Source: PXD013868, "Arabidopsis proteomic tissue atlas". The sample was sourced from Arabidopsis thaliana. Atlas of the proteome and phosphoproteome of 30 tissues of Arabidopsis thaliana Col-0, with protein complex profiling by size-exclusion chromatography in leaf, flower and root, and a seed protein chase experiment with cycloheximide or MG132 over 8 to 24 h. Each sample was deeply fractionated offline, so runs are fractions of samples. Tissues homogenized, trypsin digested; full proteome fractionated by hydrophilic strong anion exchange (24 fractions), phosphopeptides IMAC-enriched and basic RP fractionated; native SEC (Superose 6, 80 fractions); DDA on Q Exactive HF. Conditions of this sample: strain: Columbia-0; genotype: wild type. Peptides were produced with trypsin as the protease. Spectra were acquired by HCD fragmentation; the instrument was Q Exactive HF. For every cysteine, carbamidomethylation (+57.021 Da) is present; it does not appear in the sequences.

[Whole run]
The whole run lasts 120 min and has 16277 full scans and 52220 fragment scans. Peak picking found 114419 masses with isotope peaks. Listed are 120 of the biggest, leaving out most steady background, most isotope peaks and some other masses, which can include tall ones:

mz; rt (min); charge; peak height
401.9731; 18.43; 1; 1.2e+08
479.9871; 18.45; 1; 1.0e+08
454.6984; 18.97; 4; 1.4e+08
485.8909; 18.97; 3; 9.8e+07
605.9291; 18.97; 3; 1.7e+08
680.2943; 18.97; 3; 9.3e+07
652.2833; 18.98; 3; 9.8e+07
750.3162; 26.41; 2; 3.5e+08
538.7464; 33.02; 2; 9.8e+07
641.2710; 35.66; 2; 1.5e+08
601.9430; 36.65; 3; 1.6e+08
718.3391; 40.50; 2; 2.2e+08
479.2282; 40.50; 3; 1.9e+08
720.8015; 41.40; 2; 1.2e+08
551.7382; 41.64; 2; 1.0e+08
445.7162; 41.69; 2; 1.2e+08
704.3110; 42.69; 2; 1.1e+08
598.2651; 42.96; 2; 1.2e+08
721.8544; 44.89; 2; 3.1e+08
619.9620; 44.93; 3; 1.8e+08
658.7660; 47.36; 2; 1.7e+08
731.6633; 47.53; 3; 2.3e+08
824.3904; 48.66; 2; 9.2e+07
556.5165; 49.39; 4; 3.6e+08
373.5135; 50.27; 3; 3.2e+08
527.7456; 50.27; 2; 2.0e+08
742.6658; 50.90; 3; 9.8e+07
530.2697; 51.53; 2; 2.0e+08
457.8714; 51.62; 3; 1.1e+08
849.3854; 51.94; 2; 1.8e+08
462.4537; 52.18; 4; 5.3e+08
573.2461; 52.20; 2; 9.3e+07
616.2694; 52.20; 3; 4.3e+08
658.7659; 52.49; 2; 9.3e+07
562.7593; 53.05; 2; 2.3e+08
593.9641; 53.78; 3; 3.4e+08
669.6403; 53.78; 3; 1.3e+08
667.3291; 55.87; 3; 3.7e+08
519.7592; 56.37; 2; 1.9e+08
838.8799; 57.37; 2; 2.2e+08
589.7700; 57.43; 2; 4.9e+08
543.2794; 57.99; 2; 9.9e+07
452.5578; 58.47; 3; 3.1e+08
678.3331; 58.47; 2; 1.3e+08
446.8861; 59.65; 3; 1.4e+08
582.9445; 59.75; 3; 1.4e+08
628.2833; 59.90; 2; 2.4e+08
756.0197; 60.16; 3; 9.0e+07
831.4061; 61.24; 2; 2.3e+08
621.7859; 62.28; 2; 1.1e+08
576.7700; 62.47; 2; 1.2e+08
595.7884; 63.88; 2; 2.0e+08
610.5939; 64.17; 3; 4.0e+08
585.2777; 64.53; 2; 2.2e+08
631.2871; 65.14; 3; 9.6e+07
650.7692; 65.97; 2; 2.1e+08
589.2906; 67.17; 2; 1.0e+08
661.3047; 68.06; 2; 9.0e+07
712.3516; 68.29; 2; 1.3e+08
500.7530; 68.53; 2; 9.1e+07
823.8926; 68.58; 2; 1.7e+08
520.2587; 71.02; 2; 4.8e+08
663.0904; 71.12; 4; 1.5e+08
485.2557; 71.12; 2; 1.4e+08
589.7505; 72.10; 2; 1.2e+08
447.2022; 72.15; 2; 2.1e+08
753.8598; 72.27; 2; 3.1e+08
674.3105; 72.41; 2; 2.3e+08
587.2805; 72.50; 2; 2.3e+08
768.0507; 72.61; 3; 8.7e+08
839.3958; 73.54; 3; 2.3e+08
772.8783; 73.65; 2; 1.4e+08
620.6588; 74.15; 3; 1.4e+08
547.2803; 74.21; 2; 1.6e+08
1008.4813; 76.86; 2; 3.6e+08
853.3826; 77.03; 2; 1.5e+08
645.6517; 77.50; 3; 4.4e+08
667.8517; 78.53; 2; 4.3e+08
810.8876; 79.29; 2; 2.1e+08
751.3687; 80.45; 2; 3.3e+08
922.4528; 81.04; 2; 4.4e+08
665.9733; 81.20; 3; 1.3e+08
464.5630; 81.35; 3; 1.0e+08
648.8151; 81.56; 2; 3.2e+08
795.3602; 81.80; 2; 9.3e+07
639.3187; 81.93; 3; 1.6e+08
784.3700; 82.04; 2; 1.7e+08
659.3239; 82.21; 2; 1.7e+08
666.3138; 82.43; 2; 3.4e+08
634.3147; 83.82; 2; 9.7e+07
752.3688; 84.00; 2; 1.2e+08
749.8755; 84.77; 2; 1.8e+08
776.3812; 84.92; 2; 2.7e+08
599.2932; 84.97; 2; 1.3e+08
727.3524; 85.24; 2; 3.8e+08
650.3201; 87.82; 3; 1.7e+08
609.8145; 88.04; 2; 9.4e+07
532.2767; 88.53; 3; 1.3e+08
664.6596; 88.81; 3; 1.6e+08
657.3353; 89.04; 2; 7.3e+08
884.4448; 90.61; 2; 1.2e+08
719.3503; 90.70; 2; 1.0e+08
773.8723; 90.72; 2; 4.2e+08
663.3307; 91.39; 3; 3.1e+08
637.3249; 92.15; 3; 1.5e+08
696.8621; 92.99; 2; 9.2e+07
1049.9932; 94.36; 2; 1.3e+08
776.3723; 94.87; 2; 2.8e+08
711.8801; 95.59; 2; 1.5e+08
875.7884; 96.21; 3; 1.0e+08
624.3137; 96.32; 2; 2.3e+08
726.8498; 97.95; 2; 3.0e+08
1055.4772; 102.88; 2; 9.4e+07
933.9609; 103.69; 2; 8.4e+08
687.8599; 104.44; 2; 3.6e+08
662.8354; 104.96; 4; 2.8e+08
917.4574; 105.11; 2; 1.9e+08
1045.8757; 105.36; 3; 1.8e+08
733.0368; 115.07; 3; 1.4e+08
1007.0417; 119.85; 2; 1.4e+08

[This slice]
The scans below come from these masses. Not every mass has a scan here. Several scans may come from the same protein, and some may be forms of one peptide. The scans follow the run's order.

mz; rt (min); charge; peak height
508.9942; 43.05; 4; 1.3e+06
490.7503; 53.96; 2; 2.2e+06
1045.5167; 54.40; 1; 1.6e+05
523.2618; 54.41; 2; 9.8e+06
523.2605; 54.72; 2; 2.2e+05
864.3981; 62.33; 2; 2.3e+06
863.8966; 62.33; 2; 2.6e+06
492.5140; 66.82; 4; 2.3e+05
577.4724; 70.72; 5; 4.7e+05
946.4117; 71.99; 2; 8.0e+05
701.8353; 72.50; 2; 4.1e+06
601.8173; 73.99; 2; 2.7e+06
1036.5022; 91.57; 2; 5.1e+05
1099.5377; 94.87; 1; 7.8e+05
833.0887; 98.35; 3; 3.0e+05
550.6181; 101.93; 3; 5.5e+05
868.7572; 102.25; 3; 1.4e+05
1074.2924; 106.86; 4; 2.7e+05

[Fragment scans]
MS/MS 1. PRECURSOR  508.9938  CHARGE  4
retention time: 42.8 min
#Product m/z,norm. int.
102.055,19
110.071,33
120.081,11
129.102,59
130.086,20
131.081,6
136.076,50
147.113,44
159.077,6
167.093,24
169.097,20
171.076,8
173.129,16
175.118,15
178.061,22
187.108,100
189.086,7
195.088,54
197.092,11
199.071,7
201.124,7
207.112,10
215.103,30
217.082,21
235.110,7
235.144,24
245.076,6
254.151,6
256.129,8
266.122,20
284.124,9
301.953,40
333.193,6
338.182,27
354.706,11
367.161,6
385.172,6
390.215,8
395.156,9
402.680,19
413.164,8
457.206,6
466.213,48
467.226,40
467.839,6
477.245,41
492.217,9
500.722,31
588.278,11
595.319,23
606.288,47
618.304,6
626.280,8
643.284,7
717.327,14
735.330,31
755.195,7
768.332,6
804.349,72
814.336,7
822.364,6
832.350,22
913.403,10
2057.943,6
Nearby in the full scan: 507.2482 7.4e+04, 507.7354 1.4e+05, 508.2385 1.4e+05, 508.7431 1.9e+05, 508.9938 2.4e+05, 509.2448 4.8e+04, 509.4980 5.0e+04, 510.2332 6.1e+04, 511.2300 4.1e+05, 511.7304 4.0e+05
Peak labels: 102.055 [immonium E], 110.071 [immonium H], 136.076 [immonium Y], 167.093 [a2], 175.118 [y1], 195.088 [b2], 266.122 [b3], 338.182 [y2], 354.706 [y5^2], 467.226 [y3], 595.319 [y4], 618.304 [y10-NH3^2], 643.284 [b6]
Proposed peptide: GHAYVDHQTADEIKEYR picked at isotope +1 (confidence 98%)
From: Glutamine--tRNA ligase, cytoplasmic (OVA9, Q8W4F3)

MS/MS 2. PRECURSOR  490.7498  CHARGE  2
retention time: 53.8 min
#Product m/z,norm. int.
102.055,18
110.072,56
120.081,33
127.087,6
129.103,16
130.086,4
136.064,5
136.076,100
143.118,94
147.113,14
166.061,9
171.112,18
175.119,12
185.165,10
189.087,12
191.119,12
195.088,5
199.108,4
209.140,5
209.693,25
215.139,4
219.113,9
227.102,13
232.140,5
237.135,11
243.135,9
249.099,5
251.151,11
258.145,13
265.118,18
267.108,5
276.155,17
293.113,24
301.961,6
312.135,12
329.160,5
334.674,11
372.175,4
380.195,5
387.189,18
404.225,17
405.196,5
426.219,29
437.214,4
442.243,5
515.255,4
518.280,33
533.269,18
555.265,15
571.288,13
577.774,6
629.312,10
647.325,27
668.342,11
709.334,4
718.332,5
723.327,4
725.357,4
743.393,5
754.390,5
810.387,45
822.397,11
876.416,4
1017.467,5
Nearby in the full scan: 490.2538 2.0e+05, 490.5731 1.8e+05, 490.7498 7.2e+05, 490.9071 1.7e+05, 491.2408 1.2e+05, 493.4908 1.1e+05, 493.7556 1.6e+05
Peak labels: 102.055 [immonium E], 129.103 [y1-H2O], 130.086 [y1-NH3], 136.076 [immonium Y], 143.118 [a2], 147.113 [y1], 171.112 [b2], 215.139 [int. EI-CO], 243.135 [int. EI], 258.145 [y2-H2O], 265.118 [int. YE-CO], 276.155 [y2], 293.113 [int. YE], 372.175 [int. EIE], 387.189 [y3-H2O], 405.196 [y3], 518.280 [y4], 629.312 [y5-H2O], 647.325 [y5], 810.387 [y6]
Proposed peptide: GLYEIEEK (confidence 99%)
From: Carboxymethylenebutenolidase homolog (At1g35420, F4HYC8)

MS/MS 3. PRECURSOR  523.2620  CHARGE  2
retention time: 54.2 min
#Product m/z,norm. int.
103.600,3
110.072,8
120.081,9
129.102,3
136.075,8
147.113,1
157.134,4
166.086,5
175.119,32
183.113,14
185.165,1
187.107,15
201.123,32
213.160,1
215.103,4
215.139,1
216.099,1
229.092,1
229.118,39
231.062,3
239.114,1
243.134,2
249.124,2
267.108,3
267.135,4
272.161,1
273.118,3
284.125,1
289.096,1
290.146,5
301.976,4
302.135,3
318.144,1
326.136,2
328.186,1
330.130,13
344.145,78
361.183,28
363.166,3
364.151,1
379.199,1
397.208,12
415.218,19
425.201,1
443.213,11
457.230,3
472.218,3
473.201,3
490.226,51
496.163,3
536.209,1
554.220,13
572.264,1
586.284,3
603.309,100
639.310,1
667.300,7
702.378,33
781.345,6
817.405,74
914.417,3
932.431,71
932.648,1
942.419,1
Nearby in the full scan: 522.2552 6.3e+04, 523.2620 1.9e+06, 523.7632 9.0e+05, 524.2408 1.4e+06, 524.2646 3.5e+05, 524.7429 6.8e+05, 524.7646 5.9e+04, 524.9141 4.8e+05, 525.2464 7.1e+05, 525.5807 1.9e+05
Peak labels: 175.119 [y1], 185.165 [int. VL-CO], 187.107 [int. DV-CO], 201.123 [a2], 213.160 [int. VL], 215.103 [int. DV], 215.139 [int. LE-CO], 229.118 [b2], 231.062 [int. DD], 243.134 [int. LE], 273.118 [y2-NH3], 290.146 [y2], 326.136 [b3-H2O], 328.186 [int. DVL], 330.130 [int. DDV], 344.145 [b3], 361.183 [y3], 415.218 [a4], 425.201 [b4-H2O], 443.213 [b4], 457.230 [int. DVLE], 472.218 [y4-H2O], 473.201 [y4-NH3], 490.226 [y4], 586.284 [y5-NH3], 603.309 [y5], 702.378 [y6], 817.405 [y7], 914.417 [y8-H2O], 932.431 [y8]
Proposed peptide: IDDVLEADR (confidence 99%)
From: Rop guanine nucleotide exchange factor 12 (ROPGEF12, Q9CA89)

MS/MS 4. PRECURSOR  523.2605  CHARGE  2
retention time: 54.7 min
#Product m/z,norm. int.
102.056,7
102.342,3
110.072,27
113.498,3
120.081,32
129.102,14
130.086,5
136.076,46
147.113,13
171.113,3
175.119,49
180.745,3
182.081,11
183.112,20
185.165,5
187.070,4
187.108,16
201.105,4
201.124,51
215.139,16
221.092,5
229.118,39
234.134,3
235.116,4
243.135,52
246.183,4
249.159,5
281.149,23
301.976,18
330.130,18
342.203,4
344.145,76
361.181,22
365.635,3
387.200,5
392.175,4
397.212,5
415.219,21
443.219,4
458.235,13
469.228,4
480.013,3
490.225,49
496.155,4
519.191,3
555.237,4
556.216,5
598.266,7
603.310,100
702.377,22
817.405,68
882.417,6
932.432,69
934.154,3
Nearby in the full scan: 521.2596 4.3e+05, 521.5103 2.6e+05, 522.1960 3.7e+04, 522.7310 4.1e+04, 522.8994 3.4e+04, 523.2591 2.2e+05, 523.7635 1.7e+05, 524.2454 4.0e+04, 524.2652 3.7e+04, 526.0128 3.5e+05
The same precursor as scan 3. Shared peaks include that scan's b3, y1, y3, y4, y5, y6, y7 and y8.
Peak labels: 102.056 [immonium E], 175.119 [y1], 187.070 [int. AD], 201.124 [a2], 215.139 [int. LE-CO], 229.118 [b2], 243.135 [int. LE], 330.130 [int. DDV], 342.203 [int. VLE], 344.145 [b3], 361.181 [y3], 490.225 [y4], 603.310 [y5], 702.377 [y6], 817.405 [y7], 932.432 [y8]
Proposed peptide: IDDVLEADR (confidence 99%)
From: Rop guanine nucleotide exchange factor 12 (ROPGEF12, Q9CA89)

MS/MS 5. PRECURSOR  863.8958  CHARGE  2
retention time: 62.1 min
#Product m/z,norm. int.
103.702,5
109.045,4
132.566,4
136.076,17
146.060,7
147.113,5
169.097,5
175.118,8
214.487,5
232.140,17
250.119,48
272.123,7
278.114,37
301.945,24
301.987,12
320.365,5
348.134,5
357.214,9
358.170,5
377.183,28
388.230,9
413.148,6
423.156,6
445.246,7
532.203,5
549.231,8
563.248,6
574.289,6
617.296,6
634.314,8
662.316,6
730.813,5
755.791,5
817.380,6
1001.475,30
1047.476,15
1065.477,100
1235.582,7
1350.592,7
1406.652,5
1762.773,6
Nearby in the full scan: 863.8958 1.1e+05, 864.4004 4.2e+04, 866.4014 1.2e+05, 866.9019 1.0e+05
Peak labels: 136.076 [immonium Y], 147.113 [y1], 250.119 [a2], 272.123 [int. VDG], 278.114 [b2], 357.214 [y3-H2O], 377.183 [b3], 532.203 [b5-NH3], 549.231 [b5], 662.316 [b6], 1001.475 [y9-CH4SO], 1047.476 [y9-H2O], 1065.477 [y9], 1235.582 [y11]
Proposed peptide: NYVDGIPTETDM[Oxidation]EVK (confidence 90%)
From: hypothetical protein (AT9943_LOCUS4695, A0A7G2E6P1)

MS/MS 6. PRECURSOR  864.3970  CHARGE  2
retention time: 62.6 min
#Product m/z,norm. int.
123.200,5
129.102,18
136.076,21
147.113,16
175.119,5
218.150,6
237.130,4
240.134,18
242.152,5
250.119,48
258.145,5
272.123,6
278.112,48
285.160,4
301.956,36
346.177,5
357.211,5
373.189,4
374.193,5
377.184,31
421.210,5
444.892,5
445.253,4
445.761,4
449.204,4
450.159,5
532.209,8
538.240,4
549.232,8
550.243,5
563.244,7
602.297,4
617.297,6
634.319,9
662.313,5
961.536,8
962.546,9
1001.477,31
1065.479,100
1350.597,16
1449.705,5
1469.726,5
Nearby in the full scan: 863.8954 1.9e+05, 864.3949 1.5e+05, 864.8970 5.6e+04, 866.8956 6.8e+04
Peak labels: 129.102 [y1-H2O], 136.076 [immonium Y], 147.113 [y1], 250.119 [a2], 272.123 [int. VDG], 278.112 [b2], 357.211 [y3-H2O], 377.184 [b3], 532.209 [b5-NH3], 549.232 [b5], 634.319 [a6], 662.313 [b6], 1001.477 [y9-CH4SO], 1065.479 [y9], 1350.597 [y12], 1449.705 [y13]
Proposed peptide: NYVDGIPTETDM[Oxidation]EVK picked at isotope +1 (confidence 80%)
From: hypothetical protein (AT9943_LOCUS4695, A0A7G2E6P1), if the peptide is right

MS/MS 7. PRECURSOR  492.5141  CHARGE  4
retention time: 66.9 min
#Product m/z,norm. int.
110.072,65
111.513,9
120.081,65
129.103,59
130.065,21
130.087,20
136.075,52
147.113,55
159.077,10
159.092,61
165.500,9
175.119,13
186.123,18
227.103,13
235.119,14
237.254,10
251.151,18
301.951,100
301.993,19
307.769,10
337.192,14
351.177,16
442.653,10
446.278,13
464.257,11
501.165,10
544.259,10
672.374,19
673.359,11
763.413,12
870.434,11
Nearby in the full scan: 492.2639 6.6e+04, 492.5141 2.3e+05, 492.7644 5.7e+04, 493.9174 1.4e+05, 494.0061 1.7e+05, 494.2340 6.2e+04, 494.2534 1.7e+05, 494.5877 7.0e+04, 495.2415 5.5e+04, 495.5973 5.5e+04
Peak labels: no assignments
Proposed peptide: no reliable match

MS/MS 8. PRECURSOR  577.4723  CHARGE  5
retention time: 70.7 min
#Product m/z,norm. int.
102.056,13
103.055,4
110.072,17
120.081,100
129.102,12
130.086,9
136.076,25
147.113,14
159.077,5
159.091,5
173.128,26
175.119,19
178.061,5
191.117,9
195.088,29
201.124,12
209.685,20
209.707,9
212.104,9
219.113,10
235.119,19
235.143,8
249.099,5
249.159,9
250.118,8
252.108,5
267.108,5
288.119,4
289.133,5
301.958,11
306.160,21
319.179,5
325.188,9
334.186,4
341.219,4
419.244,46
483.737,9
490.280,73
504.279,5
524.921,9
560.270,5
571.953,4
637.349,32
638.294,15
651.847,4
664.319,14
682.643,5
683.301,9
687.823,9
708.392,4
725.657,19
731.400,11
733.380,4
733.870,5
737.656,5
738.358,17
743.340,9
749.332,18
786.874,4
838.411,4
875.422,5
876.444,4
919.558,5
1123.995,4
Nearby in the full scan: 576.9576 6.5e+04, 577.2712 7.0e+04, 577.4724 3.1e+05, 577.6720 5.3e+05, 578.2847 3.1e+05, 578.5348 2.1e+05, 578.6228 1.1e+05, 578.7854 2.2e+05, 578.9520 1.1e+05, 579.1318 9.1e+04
Peak labels: 102.056 [immonium E], 110.072 [immonium H], 120.081 [immonium F], 175.119 [y1], 191.117 [int. AF-CO], 195.088 [b2], 219.113 [int. AF], 252.108 [b3], 289.133 [y2-NH3], 306.160 [y2], 319.179 [y5^2], 419.244 [y3], 483.737 [y8^2], 490.280 [y4], 637.349 [y5], 664.319 [b12-NH3^2], 682.643 [b18^3], 708.392 [y6], 725.657 [b19^3], 749.332 [b20^3]
Proposed peptide: GHGFVHRPETPEDDRDAEEAFALMR picked at isotope +1 (confidence 90%)
From: Carboxymethylenebutenolidase homolog (At1g35420, F4HYC8)

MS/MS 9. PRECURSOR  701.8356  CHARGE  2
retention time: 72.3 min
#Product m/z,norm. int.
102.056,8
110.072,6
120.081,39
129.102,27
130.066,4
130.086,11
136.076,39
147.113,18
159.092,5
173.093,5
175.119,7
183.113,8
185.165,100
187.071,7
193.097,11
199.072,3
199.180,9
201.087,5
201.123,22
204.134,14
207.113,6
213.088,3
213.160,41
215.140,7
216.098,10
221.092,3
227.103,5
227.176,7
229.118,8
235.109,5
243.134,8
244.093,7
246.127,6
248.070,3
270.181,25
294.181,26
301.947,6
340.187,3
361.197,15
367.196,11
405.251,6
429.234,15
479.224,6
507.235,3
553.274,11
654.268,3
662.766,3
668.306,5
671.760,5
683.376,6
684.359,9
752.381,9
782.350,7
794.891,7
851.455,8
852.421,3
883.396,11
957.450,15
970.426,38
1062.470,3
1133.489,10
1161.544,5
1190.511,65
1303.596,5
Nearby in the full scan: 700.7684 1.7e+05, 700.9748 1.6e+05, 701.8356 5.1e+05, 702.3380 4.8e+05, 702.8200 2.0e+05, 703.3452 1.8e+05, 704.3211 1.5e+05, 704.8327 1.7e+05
Peak labels: 129.102 [y1-H2O], 130.086 [y1-NH3], 136.076 [immonium Y], 147.113 [y1], 159.092 [immonium W], 185.165 [a2], 193.097 [int. GY-CO], 204.134 [y2], 213.160 [b2], 216.098 [int. TN], 221.092 [int. GY], 270.181 [b3], 367.196 [y3], 553.274 [y4], 668.306 [y5], 782.350 [y6], 883.396 [y7], 970.426 [y8], 1133.489 [y9], 1190.511 [y10], 1303.596 [y11]
Proposed peptide: VLGYSTNDWYGK (confidence 99%)
From: Probable inactive purple acid phosphatase 24 (PAP24, Q8H1R2)

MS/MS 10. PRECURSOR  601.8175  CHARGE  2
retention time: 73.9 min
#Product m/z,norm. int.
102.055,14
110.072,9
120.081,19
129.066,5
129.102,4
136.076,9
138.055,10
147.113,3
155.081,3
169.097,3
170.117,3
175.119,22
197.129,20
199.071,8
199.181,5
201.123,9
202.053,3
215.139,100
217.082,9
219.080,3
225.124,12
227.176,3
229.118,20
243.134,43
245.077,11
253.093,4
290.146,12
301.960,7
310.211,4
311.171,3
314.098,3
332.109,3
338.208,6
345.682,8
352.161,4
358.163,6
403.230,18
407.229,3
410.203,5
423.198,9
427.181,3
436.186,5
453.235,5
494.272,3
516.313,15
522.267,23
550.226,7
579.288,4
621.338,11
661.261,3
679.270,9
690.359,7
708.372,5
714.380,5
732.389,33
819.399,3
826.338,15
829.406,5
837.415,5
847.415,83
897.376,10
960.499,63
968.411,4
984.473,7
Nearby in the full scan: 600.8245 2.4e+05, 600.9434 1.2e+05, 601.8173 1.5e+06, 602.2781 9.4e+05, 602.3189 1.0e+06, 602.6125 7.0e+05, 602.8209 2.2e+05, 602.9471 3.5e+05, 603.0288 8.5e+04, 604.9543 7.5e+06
Peak labels: 102.055 [a1], 175.119 [y1], 199.071 [int. ES-H2O], 199.181 [int. II-CO], 201.123 [int. SL], 215.139 [a2], 217.082 [int. ES], 225.124 [b2-H2O], 227.176 [int. II], 229.118 [int. ID], 243.134 [b2], 245.077 [int. DE], 290.146 [y2], 314.098 [int. DES-H2O], 332.109 [int. DES], 338.208 [b3-H2O], 358.163 [int. IDE], 403.230 [y3], 453.235 [b4-H2O], 516.313 [y4], 714.380 [y6-H2O], 732.389 [y6], 829.406 [y7-H2O], 847.415 [y7], 960.499 [y8]
Proposed peptide: EIIDESLIDR (confidence 99%)
From: Regulatory-associated protein of TOR 1 (RAPTOR1, Q93YQ1)
Likely also present: HDVAVVSEAAFENCEK/3 at m/z 602.28, with 147.113 [y1], 253.093 [b2], 352.161 [b3], 423.198 [b4], 436.186 [y3], 522.267 [b5], 550.226 [y4], 621.338 [b6], 679.270 [y5], 708.372 [b7], 826.338 [y6], 837.415 [b8], 897.376 [y7], 968.411 [y8]

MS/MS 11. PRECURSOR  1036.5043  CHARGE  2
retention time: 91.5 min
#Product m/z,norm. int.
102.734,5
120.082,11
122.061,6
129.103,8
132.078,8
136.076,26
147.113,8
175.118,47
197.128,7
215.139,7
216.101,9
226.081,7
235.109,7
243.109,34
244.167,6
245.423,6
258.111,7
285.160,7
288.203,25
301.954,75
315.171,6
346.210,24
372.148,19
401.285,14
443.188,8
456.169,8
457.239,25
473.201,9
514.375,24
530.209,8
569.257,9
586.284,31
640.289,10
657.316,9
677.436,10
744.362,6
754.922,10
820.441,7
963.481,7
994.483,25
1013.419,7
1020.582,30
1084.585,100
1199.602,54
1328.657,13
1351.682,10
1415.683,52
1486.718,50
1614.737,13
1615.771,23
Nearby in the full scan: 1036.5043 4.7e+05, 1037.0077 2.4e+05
Peak labels: 136.076 [immonium Y], 175.118 [y1], 197.128 [b2-H2O], 215.139 [b2], 243.109 [int. NQ], 258.111 [int. QE], 288.203 [y2], 401.285 [y3], 443.188 [int. NQEA], 457.239 [b4], 473.201 [int. TNQE], 514.375 [y4], 569.257 [b5-NH3], 586.284 [b5], 640.289 [b6-NH3], 657.316 [b6], 677.436 [y5], 744.362 [b7], 1020.582 [y8-CH4SO], 1084.585 [y8], 1199.602 [y9], 1328.657 [y10], 1351.682 [y11-CH4SO], 1415.683 [y11], 1486.718 [y12], 1615.771 [y13]
Proposed peptide: LTNQEASEDPM[Oxidation]YYLLLR (confidence 99%)
From: T22J18.8 protein (T22J18.8, O80547)

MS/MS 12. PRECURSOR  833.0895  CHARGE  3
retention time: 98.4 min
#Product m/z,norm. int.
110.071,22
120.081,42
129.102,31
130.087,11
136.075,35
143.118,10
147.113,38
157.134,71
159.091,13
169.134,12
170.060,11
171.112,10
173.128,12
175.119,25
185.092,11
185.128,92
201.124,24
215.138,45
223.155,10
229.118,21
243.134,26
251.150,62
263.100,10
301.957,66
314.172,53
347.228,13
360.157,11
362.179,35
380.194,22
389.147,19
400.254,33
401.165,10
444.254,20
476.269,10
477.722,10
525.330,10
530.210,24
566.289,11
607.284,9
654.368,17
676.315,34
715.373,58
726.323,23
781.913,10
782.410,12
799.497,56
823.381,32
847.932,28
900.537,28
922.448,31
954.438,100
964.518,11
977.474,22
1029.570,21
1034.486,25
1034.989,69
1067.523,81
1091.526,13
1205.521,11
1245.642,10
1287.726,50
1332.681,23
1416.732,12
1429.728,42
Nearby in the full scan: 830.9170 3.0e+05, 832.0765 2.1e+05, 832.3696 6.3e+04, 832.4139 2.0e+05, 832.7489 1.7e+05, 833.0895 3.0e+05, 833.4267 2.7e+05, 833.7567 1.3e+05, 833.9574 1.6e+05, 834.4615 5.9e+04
Peak labels: 110.071 [immonium H], 129.102 [y1-H2O], 130.087 [y1-NH3], 147.113 [y1], 223.155 [a2], 251.150 [b2], 347.228 [y3], 389.147 [int. CID], 400.254 [y7^2], 401.165 [int. PSSE], 476.269 [y4], 477.722 [b8^2], 530.210 [int. PSSEE], 566.289 [b5], 715.373 [y13^2], 726.323 [b6], 799.497 [y7], 900.537 [y8], 954.438 [b8], 1029.570 [y9], 1067.523 [b9], 1245.642 [y11], 1332.681 [y12], 1429.728 [y13]
Proposed peptide: IHDSICIDIPSSEETPLLESIK picked at isotope +1 (confidence 99%)
From: Probable protein phosphatase 2C 43 (At3g17250, Q9LUU7)

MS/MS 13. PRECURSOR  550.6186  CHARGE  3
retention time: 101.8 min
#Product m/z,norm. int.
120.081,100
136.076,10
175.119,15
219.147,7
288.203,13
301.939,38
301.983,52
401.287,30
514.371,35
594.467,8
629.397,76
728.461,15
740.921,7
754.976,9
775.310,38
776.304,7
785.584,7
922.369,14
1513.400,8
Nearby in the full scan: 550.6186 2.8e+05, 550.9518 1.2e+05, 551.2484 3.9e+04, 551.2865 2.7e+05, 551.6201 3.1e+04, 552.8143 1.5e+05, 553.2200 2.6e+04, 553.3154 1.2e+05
Peak labels: 120.081 [immonium F], 175.119 [y1], 288.203 [y2], 401.287 [y3], 514.371 [y4], 629.397 [y5], 728.461 [y6], 775.310 [b7], 922.369 [b8]
Proposed peptide: KEEGSEDFVDLLLR (confidence 99%)
From: Cytochrome P450 71B34 (CYP71B34, Q9LIP6)

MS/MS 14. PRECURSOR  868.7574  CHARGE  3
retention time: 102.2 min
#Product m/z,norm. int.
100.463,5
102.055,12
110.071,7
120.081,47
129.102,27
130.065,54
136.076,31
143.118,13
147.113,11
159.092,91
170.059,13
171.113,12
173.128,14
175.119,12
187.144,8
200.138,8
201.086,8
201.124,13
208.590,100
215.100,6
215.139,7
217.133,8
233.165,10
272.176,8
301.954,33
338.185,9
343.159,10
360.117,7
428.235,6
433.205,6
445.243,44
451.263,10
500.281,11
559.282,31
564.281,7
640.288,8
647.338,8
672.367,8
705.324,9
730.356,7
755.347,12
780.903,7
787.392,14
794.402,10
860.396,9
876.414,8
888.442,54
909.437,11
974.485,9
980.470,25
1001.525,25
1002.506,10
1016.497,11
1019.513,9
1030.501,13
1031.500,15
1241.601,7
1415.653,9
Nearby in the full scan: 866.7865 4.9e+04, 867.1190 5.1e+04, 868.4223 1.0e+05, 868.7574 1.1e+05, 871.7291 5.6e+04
Peak labels: 102.055 [immonium E], 120.081 [immonium F], 129.102 [y1-H2O], 147.113 [y1], 159.092 [immonium W], 233.165 [a2], 343.159 [int. LND], 445.243 [y4], 559.282 [y5], 672.367 [y6], 705.324 [b6], 787.392 [y7], 888.442 [y8], 1001.525 [y9], 1241.601 [y11-NH3], 1415.653 [b13]
Proposed peptide: LFNSENPAELNDAWLTDINPNSK picked at isotope +2 (confidence 90%)
From: Glutamine--tRNA ligase, cytoplasmic (OVA9, Q8W4F3)

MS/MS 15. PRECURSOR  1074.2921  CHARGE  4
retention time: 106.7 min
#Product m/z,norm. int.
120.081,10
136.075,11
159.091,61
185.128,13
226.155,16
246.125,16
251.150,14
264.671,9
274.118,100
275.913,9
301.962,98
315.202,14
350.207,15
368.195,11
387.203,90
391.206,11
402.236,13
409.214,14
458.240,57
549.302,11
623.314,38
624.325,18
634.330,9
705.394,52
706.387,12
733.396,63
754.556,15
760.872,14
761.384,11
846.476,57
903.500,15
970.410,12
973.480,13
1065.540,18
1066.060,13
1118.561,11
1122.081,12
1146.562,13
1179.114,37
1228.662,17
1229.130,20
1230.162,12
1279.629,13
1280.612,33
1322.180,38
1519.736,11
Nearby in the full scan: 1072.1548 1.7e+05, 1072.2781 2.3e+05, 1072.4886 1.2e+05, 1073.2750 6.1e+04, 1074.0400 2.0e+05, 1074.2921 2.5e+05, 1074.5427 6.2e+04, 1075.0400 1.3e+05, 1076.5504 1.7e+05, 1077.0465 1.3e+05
Peak labels: 120.081 [immonium F], 159.091 [immonium W], 251.150 [b2], 315.202 [y3], 391.206 [b4-H2O], 402.236 [y4], 409.214 [b4], 549.302 [y5], 634.330 [b6], 705.394 [y7], 733.396 [b7], 760.872 [b15^2], 846.476 [b8], 903.500 [b9], 973.480 [y18^2], 1065.540 [y20^2], 1122.081 [y21^2], 1179.114 [y22^2], 1228.662 [y23^2], 1519.736 [y14]
Proposed peptide: LHASPQVLGSQGEDTEWVNLAISNPKPTSDDWIGVFSPAK picked at isotope +3 (confidence 80%); else LHASPQVLGSQGEDTEWVN[Deamidated]LAISNPKPTSDDWIGVFSPAK picked at isotope +2 (confidence 5%)
From: Probable inactive purple acid phosphatase 24 (PAP24, Q8H1R2)

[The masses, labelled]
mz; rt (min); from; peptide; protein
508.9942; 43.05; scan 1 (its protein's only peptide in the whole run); GHAYVDHQTADEIKEYR picked at isotope +1; OVA9 (rests on one peptide)
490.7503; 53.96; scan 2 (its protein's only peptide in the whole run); GLYEIEEK; Carboxymethylenebutenolidase homolog (F4HYC8) (rests on one peptide)
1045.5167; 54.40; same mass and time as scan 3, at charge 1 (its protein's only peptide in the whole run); IDDVLEADR; ROPGEF12 (rests on one peptide)
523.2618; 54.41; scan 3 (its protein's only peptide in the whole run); IDDVLEADR; ROPGEF12 (rests on one peptide)
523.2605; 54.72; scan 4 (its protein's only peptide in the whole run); IDDVLEADR; ROPGEF12 (rests on one peptide)
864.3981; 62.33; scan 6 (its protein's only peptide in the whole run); NYVDGIPTETDM[Oxidation]EVK picked at isotope +1 (uncertain); hypothetical protein (A0A7G2E6P1), if the peptide is right (rests on one peptide)
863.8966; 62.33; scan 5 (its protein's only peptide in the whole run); NYVDGIPTETDM[Oxidation]EVK; hypothetical protein (A0A7G2E6P1) (rests on one peptide)
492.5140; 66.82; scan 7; unknown; -
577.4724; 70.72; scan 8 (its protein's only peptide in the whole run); GHGFVHRPETPEDDRDAEEAFALMR picked at isotope +1; Carboxymethylenebutenolidase homolog (F4HYC8) (rests on one peptide)
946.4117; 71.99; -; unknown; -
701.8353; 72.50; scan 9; VLGYSTNDWYGK; PAP24
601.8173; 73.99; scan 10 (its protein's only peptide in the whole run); EIIDESLIDR; RAPTOR1 (rests on one peptide)
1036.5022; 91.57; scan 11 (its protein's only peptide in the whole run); LTNQEASEDPM[Oxidation]YYLLLR; T22J18.8 (rests on one peptide)
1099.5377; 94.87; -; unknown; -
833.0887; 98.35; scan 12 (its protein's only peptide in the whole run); IHDSICIDIPSSEETPLLESIK picked at isotope +1; At3g17250 (rests on one peptide)
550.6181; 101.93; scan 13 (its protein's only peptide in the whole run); KEEGSEDFVDLLLR; CYP71B34 (rests on one peptide)
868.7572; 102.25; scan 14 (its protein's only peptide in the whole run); LFNSENPAELNDAWLTDINPNSK picked at isotope +2; OVA9 (rests on one peptide)
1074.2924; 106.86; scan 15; LHASPQVLGSQGEDTEWVNLAISNPKPTSDDWIGVFSPAK picked at isotope +3 (uncertain); PAP24

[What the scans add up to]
- Scans 1 and 14: 2 peptides of Glutamine--tRNA ligase, cytoplasmic (OVA9, Q8W4F3). These scans cover residues 360-376 and 716-738 of its 795 residues.
- Scans 2 and 8: 2 peptides of Carboxymethylenebutenolidase homolog (At1g35420, F4HYC8). These scans cover residues 262-269 and 283-307 of its 315 residues.
- Scans 9 and 15: 2 peptides of Probable inactive purple acid phosphatase 24 (PAP24, Q8H1R2). These scans cover residues 50-89 and 462-473 of its 615 residues.